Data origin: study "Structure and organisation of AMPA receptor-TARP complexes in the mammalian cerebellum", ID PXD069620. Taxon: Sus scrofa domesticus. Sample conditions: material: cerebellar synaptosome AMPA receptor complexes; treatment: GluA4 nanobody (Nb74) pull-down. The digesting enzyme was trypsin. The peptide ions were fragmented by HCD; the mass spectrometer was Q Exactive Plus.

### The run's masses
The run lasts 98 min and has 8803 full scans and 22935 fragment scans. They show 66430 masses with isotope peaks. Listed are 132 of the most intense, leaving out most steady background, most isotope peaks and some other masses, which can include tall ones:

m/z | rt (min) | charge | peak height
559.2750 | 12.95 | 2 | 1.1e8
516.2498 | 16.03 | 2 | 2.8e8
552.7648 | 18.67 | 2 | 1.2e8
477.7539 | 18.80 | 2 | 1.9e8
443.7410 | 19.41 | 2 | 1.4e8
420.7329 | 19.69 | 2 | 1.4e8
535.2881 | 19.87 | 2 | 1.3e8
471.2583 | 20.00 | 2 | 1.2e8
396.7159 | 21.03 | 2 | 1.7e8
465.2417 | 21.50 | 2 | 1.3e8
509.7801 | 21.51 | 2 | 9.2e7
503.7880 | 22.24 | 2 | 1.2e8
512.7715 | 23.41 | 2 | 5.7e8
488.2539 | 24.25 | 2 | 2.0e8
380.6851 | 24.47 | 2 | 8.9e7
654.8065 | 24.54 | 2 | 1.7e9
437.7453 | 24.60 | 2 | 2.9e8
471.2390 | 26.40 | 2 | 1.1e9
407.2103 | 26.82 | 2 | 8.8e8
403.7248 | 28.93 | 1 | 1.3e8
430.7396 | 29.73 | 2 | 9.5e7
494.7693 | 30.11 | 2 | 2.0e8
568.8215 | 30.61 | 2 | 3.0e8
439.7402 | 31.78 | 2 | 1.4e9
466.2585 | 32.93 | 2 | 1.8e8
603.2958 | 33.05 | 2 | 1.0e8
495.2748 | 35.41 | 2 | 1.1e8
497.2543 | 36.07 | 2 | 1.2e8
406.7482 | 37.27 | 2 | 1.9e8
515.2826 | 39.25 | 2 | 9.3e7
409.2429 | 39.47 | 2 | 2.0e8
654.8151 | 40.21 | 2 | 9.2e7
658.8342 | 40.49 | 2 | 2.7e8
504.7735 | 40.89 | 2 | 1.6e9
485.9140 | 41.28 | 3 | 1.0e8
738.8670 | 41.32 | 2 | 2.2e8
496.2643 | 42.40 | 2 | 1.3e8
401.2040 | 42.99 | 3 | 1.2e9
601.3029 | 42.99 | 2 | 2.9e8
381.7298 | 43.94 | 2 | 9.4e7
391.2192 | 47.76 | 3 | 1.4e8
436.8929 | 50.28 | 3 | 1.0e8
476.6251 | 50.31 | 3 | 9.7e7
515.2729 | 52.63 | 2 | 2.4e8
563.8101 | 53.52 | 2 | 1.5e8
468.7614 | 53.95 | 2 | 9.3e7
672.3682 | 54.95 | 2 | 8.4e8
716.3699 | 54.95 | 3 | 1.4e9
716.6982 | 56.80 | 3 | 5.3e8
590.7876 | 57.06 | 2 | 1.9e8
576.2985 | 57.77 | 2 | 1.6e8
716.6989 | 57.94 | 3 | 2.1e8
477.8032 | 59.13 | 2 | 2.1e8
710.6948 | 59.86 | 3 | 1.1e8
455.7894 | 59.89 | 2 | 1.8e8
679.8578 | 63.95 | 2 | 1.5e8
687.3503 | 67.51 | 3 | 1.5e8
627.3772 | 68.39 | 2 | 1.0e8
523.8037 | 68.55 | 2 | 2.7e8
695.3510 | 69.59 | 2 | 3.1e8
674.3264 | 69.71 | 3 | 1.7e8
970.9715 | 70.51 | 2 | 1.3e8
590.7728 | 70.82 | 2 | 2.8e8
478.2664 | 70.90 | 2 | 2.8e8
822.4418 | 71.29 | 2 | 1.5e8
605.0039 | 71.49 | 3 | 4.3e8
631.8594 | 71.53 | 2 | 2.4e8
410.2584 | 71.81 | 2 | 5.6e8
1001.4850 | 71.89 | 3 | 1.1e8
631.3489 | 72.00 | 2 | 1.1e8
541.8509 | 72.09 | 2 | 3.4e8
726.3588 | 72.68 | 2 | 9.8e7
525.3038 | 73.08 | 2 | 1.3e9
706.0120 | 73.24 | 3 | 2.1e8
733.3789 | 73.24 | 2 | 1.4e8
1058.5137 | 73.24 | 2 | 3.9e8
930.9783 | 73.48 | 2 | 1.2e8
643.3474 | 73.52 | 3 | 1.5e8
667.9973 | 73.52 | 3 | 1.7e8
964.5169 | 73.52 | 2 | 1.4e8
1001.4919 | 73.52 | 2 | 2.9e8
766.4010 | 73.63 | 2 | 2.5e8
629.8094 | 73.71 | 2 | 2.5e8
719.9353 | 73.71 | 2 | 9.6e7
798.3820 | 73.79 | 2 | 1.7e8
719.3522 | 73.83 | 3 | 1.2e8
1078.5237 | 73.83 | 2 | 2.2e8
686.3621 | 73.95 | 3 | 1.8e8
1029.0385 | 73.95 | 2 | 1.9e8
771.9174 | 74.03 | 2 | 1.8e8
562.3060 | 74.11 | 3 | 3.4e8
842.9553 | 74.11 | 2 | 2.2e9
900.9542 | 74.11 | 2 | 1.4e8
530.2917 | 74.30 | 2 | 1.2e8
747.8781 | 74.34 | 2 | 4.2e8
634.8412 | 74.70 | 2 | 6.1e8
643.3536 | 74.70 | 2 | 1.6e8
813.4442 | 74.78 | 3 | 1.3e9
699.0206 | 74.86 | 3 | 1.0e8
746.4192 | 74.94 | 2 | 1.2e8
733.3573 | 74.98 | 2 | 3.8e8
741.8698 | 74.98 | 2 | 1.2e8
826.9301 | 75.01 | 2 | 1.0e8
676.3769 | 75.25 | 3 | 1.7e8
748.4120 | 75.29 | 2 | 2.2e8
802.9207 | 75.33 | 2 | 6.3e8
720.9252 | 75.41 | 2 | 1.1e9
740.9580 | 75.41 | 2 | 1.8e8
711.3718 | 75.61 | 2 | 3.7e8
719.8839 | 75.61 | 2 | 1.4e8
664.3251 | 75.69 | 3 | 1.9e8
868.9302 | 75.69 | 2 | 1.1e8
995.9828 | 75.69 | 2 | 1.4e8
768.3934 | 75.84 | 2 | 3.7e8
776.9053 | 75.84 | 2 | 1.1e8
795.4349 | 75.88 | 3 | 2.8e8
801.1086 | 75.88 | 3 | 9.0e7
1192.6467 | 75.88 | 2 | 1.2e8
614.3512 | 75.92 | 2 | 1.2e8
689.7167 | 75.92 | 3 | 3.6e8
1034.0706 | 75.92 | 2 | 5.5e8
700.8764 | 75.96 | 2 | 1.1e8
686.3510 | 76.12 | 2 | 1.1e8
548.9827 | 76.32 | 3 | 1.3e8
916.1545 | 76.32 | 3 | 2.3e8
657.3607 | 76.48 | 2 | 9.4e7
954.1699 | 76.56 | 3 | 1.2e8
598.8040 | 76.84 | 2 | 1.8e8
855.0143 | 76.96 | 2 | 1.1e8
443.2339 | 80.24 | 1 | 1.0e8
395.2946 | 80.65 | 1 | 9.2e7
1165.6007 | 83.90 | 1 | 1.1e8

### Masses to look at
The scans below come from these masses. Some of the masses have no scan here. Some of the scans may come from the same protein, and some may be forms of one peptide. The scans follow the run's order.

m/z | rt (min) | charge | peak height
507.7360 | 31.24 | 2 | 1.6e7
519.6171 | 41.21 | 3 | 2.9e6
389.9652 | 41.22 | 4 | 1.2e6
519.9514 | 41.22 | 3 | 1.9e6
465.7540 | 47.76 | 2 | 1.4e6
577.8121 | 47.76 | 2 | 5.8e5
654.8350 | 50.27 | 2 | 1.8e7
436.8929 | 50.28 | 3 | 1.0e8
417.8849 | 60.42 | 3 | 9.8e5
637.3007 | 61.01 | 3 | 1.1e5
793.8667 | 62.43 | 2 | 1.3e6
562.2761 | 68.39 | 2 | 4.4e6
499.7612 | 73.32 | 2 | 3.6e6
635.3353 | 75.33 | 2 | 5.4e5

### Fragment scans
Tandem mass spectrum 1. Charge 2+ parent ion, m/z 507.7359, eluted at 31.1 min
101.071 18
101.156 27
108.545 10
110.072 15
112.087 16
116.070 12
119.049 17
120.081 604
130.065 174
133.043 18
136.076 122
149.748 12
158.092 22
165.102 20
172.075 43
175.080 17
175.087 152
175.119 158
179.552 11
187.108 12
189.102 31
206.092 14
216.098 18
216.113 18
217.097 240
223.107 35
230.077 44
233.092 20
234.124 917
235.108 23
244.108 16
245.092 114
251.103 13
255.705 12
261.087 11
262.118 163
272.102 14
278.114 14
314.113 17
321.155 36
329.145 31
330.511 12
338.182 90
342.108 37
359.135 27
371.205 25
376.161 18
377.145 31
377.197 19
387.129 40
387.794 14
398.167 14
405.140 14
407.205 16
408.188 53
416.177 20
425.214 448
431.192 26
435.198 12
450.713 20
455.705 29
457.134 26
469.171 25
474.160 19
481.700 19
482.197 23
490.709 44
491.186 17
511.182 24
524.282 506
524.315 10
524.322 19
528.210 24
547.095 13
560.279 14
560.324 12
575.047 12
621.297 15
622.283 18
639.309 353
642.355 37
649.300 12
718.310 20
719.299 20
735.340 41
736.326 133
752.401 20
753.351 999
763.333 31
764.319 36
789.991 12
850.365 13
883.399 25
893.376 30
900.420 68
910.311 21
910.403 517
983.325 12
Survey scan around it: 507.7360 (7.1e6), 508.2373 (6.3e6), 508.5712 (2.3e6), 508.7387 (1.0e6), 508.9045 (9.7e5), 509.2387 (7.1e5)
Proposed sequence: NFNDVSYR
Certainty: confident
Protein: Glutamate receptor (A0A480ECV5)
Marked peaks:
* 175.119 = y1
* 338.182 = y2
* 425.214 = y3
* 524.282 = y4
* 639.309 = y5
* 753.351 = y6
* 900.420 = y7
* 450.713 = y7^2
* 262.118 = b2
* 376.161 = b3
* 491.186 = b4
* 158.092 = y1-NH3
* 321.155 = y2-NH3
* 407.205 = y3-H2O
* 408.188 = y3-NH3
* 621.297 = y5-H2O
* 622.283 = y5-NH3
* 735.340 = y6-H2O
* 736.326 = y6-NH3
* 883.399 = y7-NH3
* 244.108 = b2-H2O
* 245.092 = b2-NH3
* 359.135 = b3-NH3
* 474.160 = b4-NH3
* 234.124 = a2
* 187.108 = internal-VS
* 223.107 = internal-SY-CO
* 230.077 = internal-ND
* 233.092 = internal-SY-H2O
* 251.103 = internal-SY
* 329.145 = internal-NDV
* 377.145 = internal-FND
* 416.177 = internal-NDVS
* 112.087 = imm. R-NH3
* 120.081 = imm. F
* 136.076 = imm. Y

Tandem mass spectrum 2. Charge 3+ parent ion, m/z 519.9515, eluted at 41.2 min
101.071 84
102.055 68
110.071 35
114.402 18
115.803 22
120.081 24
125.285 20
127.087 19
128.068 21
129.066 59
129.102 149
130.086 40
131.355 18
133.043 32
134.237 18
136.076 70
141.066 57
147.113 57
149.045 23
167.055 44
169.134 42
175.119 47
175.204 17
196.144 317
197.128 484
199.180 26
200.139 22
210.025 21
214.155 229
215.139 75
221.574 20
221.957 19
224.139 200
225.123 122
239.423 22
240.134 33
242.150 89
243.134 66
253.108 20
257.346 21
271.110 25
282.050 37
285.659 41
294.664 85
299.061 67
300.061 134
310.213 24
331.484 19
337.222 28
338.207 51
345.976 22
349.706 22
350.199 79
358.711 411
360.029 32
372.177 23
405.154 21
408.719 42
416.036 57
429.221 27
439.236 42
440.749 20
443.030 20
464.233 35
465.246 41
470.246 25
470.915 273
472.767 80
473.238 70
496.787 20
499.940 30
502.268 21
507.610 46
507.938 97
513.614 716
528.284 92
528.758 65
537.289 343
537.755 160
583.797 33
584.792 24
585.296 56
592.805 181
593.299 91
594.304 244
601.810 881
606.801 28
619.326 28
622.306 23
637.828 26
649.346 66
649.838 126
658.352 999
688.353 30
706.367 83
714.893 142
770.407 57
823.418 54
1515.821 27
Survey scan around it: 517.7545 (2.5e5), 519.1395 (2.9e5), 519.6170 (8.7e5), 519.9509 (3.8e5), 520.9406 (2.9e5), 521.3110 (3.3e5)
Proposed sequence: QLLEELDRRQEK picked at isotope +1
Certainty: confident
Protein: Glutamate receptor (A0A480ECV5)
Marked peaks:
* 147.113 = y1
* 358.711 = y5^2
* 472.767 = y7^2
* 537.289 = y8^2
* 601.810 = y9^2
* 658.352 = y10^2
* 439.236 = y10^3
* 714.893 = y11^2
* 242.150 = b2
* 129.102 = y1-H2O
* 130.086 = y1-NH3
* 349.706 = y5-H2O^2
* 350.199 = y5-NH3^2
* 528.284 = y8-H2O^2
* 592.805 = y9-H2O^2
* 593.299 = y9-NH3^2
* 649.346 = y10-H2O^2
* 649.838 = y10-NH3^2
* 224.139 = b2-H2O
* 225.123 = b2-NH3
* 337.222 = b3-H2O
* 338.207 = b3-NH3
* 823.418 = b7-H2O
* 101.071 = a1
* 214.155 = a2
* 513.614 = prec-H2O^3
* 215.139 = internal-LE-CO
* 243.134 = internal-LE
* 372.177 = internal-LEE
* 102.055 = imm. E

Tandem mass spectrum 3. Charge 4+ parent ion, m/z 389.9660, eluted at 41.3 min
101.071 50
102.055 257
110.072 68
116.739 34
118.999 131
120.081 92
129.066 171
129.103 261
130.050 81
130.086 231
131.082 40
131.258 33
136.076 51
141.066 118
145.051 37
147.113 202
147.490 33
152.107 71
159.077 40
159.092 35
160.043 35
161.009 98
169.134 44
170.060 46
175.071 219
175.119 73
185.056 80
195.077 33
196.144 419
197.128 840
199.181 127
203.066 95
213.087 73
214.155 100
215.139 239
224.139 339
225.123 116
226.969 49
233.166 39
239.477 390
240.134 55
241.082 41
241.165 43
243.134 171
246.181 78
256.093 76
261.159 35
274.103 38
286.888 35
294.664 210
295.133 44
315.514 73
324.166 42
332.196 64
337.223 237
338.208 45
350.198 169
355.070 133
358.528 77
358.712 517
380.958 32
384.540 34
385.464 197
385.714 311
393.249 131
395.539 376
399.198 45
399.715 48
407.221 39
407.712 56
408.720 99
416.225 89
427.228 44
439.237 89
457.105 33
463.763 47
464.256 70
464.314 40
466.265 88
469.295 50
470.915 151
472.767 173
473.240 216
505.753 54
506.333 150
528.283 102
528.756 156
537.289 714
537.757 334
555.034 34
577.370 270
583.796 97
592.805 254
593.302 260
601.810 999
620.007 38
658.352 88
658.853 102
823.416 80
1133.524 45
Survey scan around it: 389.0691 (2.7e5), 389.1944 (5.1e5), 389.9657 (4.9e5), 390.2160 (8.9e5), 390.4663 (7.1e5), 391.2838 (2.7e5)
Proposed sequence: QLLEELDRRQEK
Certainty: confident
Protein: Glutamate receptor (A0A480ECV5)
Marked peaks:
* 147.113 = y1
* 358.712 = y5^2
* 239.477 = y5^3
* 416.225 = y6^2
* 472.767 = y7^2
* 315.514 = y7^3
* 537.289 = y8^2
* 358.528 = y8^3
* 601.810 = y9^2
* 658.352 = y10^2
* 439.237 = y10^3
* 470.915 = b11^3
* 129.103 = y1-H2O
* 130.086 = y1-NH3
* 350.198 = y5-NH3^2
* 407.221 = y6-H2O^2
* 407.712 = y6-NH3^2
* 463.763 = y7-H2O^2
* 464.256 = y7-NH3^2
* 528.283 = y8-H2O^2
* 592.805 = y9-H2O^2
* 593.302 = y9-NH3^2
* 224.139 = b2-H2O
* 225.123 = b2-NH3
* 337.223 = b3-H2O
* 338.208 = b3-NH3
* 466.265 = b4-H2O
* 823.416 = b7-H2O
* 101.071 = a1
* 214.155 = a2
* 385.464 = prec-H2O^4
* 215.139 = internal-LE-CO
* 243.134 = internal-LE
* 102.055 = imm. E
* 385.714 = prec-H2O^4 isotope
* 658.853 = y10^2 isotope

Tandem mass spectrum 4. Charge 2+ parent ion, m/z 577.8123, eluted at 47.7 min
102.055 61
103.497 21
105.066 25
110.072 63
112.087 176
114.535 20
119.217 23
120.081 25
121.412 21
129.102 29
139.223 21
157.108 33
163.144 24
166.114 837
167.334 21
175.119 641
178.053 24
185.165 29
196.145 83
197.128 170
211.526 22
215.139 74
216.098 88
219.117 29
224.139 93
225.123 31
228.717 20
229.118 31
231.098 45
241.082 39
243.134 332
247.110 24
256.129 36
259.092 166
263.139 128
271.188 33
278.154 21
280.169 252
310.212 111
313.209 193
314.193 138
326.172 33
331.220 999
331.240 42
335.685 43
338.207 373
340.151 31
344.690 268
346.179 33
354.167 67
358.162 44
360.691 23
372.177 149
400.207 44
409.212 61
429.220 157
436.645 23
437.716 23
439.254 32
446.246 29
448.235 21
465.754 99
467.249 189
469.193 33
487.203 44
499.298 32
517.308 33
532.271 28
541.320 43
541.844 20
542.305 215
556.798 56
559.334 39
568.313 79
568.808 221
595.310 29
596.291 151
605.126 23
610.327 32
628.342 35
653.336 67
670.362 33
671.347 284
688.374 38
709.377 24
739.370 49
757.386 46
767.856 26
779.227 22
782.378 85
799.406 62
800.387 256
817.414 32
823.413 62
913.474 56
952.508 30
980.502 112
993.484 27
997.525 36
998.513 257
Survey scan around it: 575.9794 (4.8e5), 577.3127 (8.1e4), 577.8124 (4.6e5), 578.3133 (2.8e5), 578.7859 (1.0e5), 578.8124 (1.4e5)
Proposed sequence: (-17.03)-QLLEELDRR
Certainty: confident
Protein: Glutamate receptor (A0A480ECV5)
Marked peaks:
* 175.119 = y1
* 331.220 = y2
* 446.246 = y3
* 559.334 = y4
* 280.169 = y4^2
* 688.374 = y5
* 344.690 = y5^2
* 817.414 = y6
* 409.212 = y6^2
* 465.754 = y7^2
* 225.123 = b2
* 338.207 = b3
* 467.249 = b4
* 596.291 = b5
* 709.377 = b6
* 980.502 = b8
* 157.108 = y1-H2O
* 313.209 = y2-H2O
* 314.193 = y2-NH3
* 429.220 = y3-NH3
* 541.320 = y4-H2O
* 542.305 = y4-NH3
* 670.362 = y5-H2O
* 671.347 = y5-NH3
* 335.685 = y5-H2O^2
* 799.406 = y6-H2O
* 800.387 = y6-NH3
* 400.207 = y6-H2O^2
* 913.474 = y7-NH3
* 197.128 = a2
* 310.212 = a3
* 439.254 = a4
* 952.508 = a8
* 568.808 = prec-H2O^2
* 215.139 = internal-LE-CO
* 229.118 = internal-LD
* 231.098 = internal-EE-CO
* 241.082 = internal-EE-H2O
* 243.134 = internal-LE
* 259.092 = internal-EE
* 340.151 = internal-ELD-H2O
* 354.167 = internal-LEE-H2O
* 358.162 = internal-ELD
* 372.177 = internal-LEE
* 487.203 = internal-EELD
* 102.055 = imm. E
* 112.087 = imm. R-NH3

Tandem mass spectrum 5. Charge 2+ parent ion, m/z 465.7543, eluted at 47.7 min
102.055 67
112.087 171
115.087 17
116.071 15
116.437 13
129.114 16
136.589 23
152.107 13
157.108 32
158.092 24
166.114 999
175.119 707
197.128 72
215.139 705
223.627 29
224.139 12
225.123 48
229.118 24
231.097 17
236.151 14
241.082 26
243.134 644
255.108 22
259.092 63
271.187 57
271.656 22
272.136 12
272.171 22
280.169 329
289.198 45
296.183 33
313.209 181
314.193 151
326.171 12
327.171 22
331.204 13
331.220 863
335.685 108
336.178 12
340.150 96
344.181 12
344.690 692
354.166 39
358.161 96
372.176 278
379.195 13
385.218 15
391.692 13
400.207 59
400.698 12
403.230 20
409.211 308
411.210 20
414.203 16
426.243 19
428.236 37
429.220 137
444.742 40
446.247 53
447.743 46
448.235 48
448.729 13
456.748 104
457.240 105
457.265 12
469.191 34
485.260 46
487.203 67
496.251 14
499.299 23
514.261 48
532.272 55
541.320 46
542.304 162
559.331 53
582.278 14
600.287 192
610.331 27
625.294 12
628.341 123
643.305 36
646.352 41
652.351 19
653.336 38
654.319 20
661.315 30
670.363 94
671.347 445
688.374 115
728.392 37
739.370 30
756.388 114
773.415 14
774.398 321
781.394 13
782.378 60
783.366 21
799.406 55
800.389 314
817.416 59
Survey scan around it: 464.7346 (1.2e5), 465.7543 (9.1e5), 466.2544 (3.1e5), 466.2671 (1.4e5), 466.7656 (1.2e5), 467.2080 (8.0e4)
Relative to scan 4, this peptide measures about 224.12 Da lighter. The two peak together, so the shorter may have broken off the longer in the ion source. Shared peaks include scan 4's y2, y3, y4, y4^2, y5, y5^2, y6 and y6^2. Moved by the same mass: scan 4's b4 to 243.134 (b2 here), b5 to 372.176 (b3 here), b6 to 485.260 (b4 here), b8 to 756.388 (b6 here).
Proposed sequence: LEELDRR
Certainty: confident
Protein: Glutamate receptor (A0A480ECV5)
Marked peaks:
* 175.119 = y1
* 331.220 = y2
* 446.247 = y3
* 559.331 = y4
* 280.169 = y4^2
* 688.374 = y5
* 344.690 = y5^2
* 817.416 = y6
* 409.211 = y6^2
* 243.134 = b2
* 372.176 = b3
* 485.260 = b4
* 600.287 = b5
* 756.388 = b6
* 157.108 = y1-H2O
* 158.092 = y1-NH3
* 313.209 = y2-H2O
* 314.193 = y2-NH3
* 428.236 = y3-H2O
* 429.220 = y3-NH3
* 541.320 = y4-H2O
* 542.304 = y4-NH3
* 271.656 = y4-NH3^2
* 670.363 = y5-H2O
* 671.347 = y5-NH3
* 335.685 = y5-H2O^2
* 336.178 = y5-NH3^2
* 799.406 = y6-H2O
* 800.389 = y6-NH3
* 400.207 = y6-H2O^2
* 400.698 = y6-NH3^2
* 225.123 = b2-H2O
* 354.166 = b3-H2O
* 582.278 = b5-H2O
* 215.139 = a2
* 344.181 = a3
* 457.265 = a4
* 728.392 = a6
* 456.748 = prec-H2O^2
* 457.240 = prec-NH3^2
* 229.118 = internal-LD
* 231.097 = internal-EE-CO
* 241.082 = internal-EE-H2O
* 259.092 = internal-EE
* 272.136 = internal-DR
* 340.150 = internal-ELD-H2O
* 358.161 = internal-ELD
* 385.218 = internal-LDR
* 487.203 = internal-EELD
* 514.261 = internal-ELDR
* 102.055 = imm. E
* 112.087 = imm. R-NH3
* 129.114 = imm. R

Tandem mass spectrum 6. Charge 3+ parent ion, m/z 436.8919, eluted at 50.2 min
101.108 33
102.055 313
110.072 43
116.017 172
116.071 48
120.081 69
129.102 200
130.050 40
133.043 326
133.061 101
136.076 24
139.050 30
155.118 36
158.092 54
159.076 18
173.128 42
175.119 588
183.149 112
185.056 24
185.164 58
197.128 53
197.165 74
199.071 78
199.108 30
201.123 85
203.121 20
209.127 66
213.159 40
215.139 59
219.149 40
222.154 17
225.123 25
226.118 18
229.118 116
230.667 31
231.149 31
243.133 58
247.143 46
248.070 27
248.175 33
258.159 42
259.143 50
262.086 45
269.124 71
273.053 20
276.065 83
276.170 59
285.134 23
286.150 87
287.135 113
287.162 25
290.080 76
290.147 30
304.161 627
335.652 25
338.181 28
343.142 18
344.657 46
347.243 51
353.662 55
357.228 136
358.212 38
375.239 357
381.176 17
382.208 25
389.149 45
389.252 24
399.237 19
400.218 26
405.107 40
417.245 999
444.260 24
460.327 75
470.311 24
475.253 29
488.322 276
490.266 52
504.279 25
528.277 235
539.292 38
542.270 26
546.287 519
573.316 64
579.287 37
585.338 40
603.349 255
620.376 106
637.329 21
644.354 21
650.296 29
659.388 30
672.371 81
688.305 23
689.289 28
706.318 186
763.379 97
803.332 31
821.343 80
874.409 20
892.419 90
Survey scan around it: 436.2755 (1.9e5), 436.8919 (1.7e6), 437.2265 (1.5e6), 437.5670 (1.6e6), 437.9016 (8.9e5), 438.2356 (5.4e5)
Proposed sequence: KFVIDC(+57.02)EIER
Certainty: confident
Protein: Glutamate receptor (A0A480ECV5)
Marked peaks:
* 175.119 = y1
* 304.161 = y2
* 417.245 = y3
* 209.127 = y3^2
* 546.287 = y4
* 706.318 = y5
* 353.662 = y5^2
* 821.343 = y6
* 276.170 = b2
* 375.239 = b3
* 488.322 = b4
* 603.349 = b5
* 763.379 = b6
* 892.419 = b7
* 158.092 = y1-NH3
* 286.150 = y2-H2O
* 287.135 = y2-NH3
* 399.237 = y3-H2O
* 400.218 = y3-NH3
* 528.277 = y4-H2O
* 688.305 = y5-H2O
* 689.289 = y5-NH3
* 344.657 = y5-H2O^2
* 803.332 = y6-H2O
* 258.159 = b2-H2O
* 259.143 = b2-NH3
* 357.228 = b3-H2O
* 358.212 = b3-NH3
* 470.311 = b4-H2O
* 585.338 = b5-H2O
* 874.409 = b7-H2O
* 101.108 = a1
* 248.175 = a2
* 347.243 = a3
* 460.327 = a4
* 185.164 = internal-VI-CO
* 201.123 = internal-ID-CO
* 213.159 = internal-VI
* 215.139 = internal-EI-CO
* 219.149 = internal-FV-CO
* 225.123 = internal-EI-H2O
* 229.118 = internal-ID
* 243.133 = internal-EI
* 247.143 = internal-FV
* 248.070 = internal-DC(+57.02)-CO
* 262.086 = internal-C(+57.02)E-CO
* 276.065 = internal-DC(+57.02)
* 290.080 = internal-C(+57.02)E
* 389.149 = internal-IDC(+57.02)
* 405.107 = internal-DC(+57.02)E
* 475.253 = internal-FVID
* 102.055 = imm. E
* 120.081 = imm. F
* 133.043 = imm. C(cam)

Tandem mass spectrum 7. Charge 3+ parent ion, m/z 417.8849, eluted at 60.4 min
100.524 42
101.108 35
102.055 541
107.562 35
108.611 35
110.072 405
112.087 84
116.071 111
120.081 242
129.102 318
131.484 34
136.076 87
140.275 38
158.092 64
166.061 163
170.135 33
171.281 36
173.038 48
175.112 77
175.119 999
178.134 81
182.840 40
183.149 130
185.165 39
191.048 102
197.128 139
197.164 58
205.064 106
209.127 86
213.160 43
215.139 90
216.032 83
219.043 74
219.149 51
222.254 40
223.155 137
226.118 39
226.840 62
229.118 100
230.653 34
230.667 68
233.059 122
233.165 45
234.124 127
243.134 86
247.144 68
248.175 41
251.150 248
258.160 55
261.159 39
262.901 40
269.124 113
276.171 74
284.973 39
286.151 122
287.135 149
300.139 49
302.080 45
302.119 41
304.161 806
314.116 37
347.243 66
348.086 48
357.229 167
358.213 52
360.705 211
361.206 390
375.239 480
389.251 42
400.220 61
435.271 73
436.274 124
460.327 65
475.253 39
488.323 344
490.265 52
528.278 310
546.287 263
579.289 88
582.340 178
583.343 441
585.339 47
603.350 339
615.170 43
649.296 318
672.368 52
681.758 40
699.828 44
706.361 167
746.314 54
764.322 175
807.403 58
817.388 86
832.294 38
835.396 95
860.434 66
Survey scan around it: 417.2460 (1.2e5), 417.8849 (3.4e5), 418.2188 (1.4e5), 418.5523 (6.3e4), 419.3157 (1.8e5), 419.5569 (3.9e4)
Compared with scan 6, the neutral mass is about 57.02 Da lighter. The peaks in common include scan 6's b2, b3, b4, b5, y1, y2, y3^2 and y4. Shifted by that mass: that scan's b6 to 706.361, b7 to 835.396, y5 to 649.296, y6 to 764.322.
Proposed sequence: KFVIDCEIER
Certainty: confident
Protein: Glutamate receptor (A0A480ECV5)
Marked peaks:
* 175.119 = y1
* 304.161 = y2
* 209.127 = y3^2
* 546.287 = y4
* 649.296 = y5
* 764.322 = y6
* 276.171 = b2
* 375.239 = b3
* 488.323 = b4
* 603.350 = b5
* 706.361 = b6
* 835.396 = b7
* 158.092 = y1-NH3
* 286.151 = y2-H2O
* 287.135 = y2-NH3
* 400.220 = y3-NH3
* 528.278 = y4-H2O
* 746.314 = y6-H2O
* 258.160 = b2-H2O
* 357.229 = b3-H2O
* 358.213 = b3-NH3
* 585.339 = b5-H2O
* 817.388 = b7-H2O
* 101.108 = a1
* 248.175 = a2
* 347.243 = a3
* 460.327 = a4
* 807.403 = a7
* 185.165 = internal-VI-CO
* 191.048 = internal-DC-CO
* 205.064 = internal-CE-CO
* 213.160 = internal-VI
* 215.139 = internal-EI-CO
* 219.043 = internal-DC
* 219.149 = internal-FV-CO
* 229.118 = internal-ID
* 233.059 = internal-CE
* 243.134 = internal-EI
* 247.144 = internal-FV
* 348.086 = internal-DCE
* 475.253 = internal-FVID
* 102.055 = imm. E
* 112.087 = imm. R-NH3
* 120.081 = imm. F

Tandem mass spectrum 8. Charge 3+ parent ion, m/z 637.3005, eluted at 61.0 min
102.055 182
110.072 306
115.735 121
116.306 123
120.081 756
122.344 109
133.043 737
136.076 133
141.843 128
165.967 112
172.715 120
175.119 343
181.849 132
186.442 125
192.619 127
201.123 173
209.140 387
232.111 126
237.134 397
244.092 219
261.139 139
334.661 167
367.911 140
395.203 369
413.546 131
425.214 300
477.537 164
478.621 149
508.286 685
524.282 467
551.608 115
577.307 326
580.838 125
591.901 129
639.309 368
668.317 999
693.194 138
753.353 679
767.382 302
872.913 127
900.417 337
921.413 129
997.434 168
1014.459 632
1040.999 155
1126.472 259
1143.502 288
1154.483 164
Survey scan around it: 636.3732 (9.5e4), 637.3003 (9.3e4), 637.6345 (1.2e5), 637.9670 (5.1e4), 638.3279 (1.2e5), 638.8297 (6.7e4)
Compared with scan 1, the neutral mass is about 895.42 Da heavier. The peaks in common include that scan's y1, y3, y4, y5, y6 and y7.
Proposed sequence: HVSAIC(+57.02)VENFNDVSYR
Certainty: confident
Protein: Glutamate receptor (A0A480ECV5)
Marked peaks:
* 175.119 = y1
* 425.214 = y3
* 524.282 = y4
* 639.309 = y5
* 753.353 = y6
* 900.417 = y7
* 1014.459 = y8
* 1143.502 = y9
* 237.134 = b2
* 395.203 = b4
* 508.286 = b5
* 668.317 = b6
* 334.661 = b6^2
* 767.382 = b7
* 997.434 = y8-NH3
* 1126.472 = y9-NH3
* 209.140 = a2
* 244.092 = internal-EN
* 102.055 = imm. E
* 110.072 = imm. H
* 120.081 = imm. F
* 133.043 = imm. C(cam)
* 136.076 = imm. Y

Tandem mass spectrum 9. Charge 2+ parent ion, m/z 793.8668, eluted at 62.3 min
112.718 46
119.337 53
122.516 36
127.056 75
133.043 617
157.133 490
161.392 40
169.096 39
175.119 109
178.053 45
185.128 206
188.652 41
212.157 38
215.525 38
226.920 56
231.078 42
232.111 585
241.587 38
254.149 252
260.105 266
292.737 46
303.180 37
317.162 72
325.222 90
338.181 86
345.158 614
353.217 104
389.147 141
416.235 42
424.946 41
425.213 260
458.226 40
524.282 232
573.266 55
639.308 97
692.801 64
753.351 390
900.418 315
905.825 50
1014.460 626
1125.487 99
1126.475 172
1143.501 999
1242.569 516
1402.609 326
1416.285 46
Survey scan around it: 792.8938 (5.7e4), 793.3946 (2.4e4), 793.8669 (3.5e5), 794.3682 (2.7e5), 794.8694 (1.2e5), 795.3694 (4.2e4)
Compared with scan 8, the neutral mass is about 323.16 Da lighter. Recurring here: that scan's y1, y3, y4, y5, y6, y7, y8 and y9. Moved by the same mass: that scan's b5 to 185.128 (b2 here), b6 to 345.158 (b3 here).
Proposed sequence: AIC(+57.02)VENFNDVSYR
Certainty: confident
Protein: Glutamate receptor (A0A480ECV5)
Marked peaks:
* 175.119 = y1
* 338.181 = y2
* 425.213 = y3
* 524.282 = y4
* 639.308 = y5
* 753.351 = y6
* 900.418 = y7
* 1014.460 = y8
* 1143.501 = y9
* 1242.569 = y10
* 1402.609 = y11
* 185.128 = b2
* 345.158 = b3
* 573.266 = b5
* 1125.487 = y9-H2O
* 1126.475 = y9-NH3
* 692.801 = y11-H2O^2
* 157.133 = a2
* 317.162 = a3
* 232.111 = internal-C(+57.02)V-CO
* 260.105 = internal-C(+57.02)V
* 389.147 = internal-C(+57.02)VE
* 133.043 = imm. C(cam)

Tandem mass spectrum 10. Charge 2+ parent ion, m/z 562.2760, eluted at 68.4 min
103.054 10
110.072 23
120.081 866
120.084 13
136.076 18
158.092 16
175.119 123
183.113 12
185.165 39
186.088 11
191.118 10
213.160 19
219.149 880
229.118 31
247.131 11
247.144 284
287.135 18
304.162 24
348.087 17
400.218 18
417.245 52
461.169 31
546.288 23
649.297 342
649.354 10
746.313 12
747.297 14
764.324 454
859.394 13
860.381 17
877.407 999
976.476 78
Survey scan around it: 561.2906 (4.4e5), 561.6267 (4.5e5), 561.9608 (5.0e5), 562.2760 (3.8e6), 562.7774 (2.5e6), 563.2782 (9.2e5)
Compared with scan 7, the neutral mass is about 128.10 Da lighter. Recurring here: scan 7's y1, y2, y4, y5 and y6. Shifted by that mass: that scan's b3 to 247.144 (b2 here).
Proposed sequence: FVIDCEIER
Certainty: confident
Protein: Glutamate receptor (A0A480ECV5)
Marked peaks:
* 175.119 = y1
* 304.162 = y2
* 417.245 = y3
* 546.288 = y4
* 649.297 = y5
* 764.324 = y6
* 877.407 = y7
* 976.476 = y8
* 247.144 = b2
* 158.092 = y1-NH3
* 287.135 = y2-NH3
* 400.218 = y3-NH3
* 746.313 = y6-H2O
* 747.297 = y6-NH3
* 859.394 = y7-H2O
* 860.381 = y7-NH3
* 219.149 = a2
* 185.165 = internal-VI-CO
* 213.160 = internal-VI
* 229.118 = internal-ID
* 348.087 = internal-DCE
* 461.169 = internal-IDCE
* 120.081 = imm. F

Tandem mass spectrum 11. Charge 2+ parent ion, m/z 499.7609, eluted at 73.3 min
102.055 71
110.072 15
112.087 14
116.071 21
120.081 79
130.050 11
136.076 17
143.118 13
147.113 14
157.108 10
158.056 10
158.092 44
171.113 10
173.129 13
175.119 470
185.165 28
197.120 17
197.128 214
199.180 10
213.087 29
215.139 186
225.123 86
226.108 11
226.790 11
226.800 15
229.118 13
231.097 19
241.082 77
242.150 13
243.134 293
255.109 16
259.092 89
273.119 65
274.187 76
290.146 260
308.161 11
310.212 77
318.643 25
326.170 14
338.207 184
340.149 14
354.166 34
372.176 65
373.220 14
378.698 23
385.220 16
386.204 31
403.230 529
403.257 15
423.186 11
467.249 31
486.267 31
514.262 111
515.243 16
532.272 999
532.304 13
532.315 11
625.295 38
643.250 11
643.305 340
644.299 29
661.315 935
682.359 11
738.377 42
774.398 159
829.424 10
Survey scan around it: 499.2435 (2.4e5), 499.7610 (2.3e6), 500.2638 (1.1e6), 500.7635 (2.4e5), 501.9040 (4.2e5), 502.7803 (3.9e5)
Against scan 4, the neutral mass is about 156.10 Da lighter. Recurring here: scan 4's b2, b3, b4 and y1. Moved by the same mass: scan 4's y3 to 290.146 (y2 here), y4 to 403.230 (y3 here), y5 to 532.272 (y4 here), y6 to 661.315 (y5 here).
Proposed sequence: (-17.03)-QLLEELDR
Certainty: confident
Protein: Glutamate receptor (A0A480ECV5)
Marked peaks:
* 175.119 = y1
* 290.146 = y2
* 403.230 = y3
* 532.272 = y4
* 661.315 = y5
* 774.398 = y6
* 225.123 = b2
* 338.207 = b3
* 467.249 = b4
* 157.108 = y1-H2O
* 158.092 = y1-NH3
* 273.119 = y2-NH3
* 385.220 = y3-H2O
* 386.204 = y3-NH3
* 514.262 = y4-H2O
* 515.243 = y4-NH3
* 643.305 = y5-H2O
* 378.698 = y6-H2O^2
* 197.128 = a2
* 310.212 = a3
* 215.139 = internal-LE-CO
* 229.118 = internal-LD
* 231.097 = internal-EE-CO
* 241.082 = internal-EE-H2O
* 243.134 = internal-LE
* 259.092 = internal-EE
* 354.166 = internal-LEE-H2O
* 372.176 = internal-LEE
* 102.055 = imm. E
* 112.087 = imm. R-NH3

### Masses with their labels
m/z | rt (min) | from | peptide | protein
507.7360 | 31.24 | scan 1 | NFNDVSYR | Glutamate receptor (A0A480ECV5)
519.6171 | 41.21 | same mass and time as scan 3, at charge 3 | QLLEELDRRQEK | Glutamate receptor (A0A480ECV5)
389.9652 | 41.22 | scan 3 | QLLEELDRRQEK | Glutamate receptor (A0A480ECV5)
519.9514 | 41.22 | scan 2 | QLLEELDRRQEK picked at isotope +1 | Glutamate receptor (A0A480ECV5)
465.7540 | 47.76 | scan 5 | LEELDRR | Glutamate receptor (A0A480ECV5)
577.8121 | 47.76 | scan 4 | (-17.03)-QLLEELDRR | Glutamate receptor (A0A480ECV5)
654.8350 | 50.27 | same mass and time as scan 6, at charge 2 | KFVIDC(+57.02)EIER | Glutamate receptor (A0A480ECV5)
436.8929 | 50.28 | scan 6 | KFVIDC(+57.02)EIER | Glutamate receptor (A0A480ECV5)
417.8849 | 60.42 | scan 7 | KFVIDCEIER | Glutamate receptor (A0A480ECV5)
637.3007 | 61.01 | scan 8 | HVSAIC(+57.02)VENFNDVSYR | Glutamate receptor (A0A480ECV5)
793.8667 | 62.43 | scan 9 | AIC(+57.02)VENFNDVSYR | Glutamate receptor (A0A480ECV5)
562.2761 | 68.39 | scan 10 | FVIDCEIER | Glutamate receptor (A0A480ECV5)
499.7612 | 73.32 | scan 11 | (-17.03)-QLLEELDR | Glutamate receptor (A0A480ECV5)
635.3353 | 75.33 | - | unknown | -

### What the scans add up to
- Scans 1, 2, 3, 4, 5, 6, 7, 8, 9, 10 and 11: 9 peptides of Glutamate receptor (A0A480ECV5). These scans cover residues 180-217 of its 902 residues.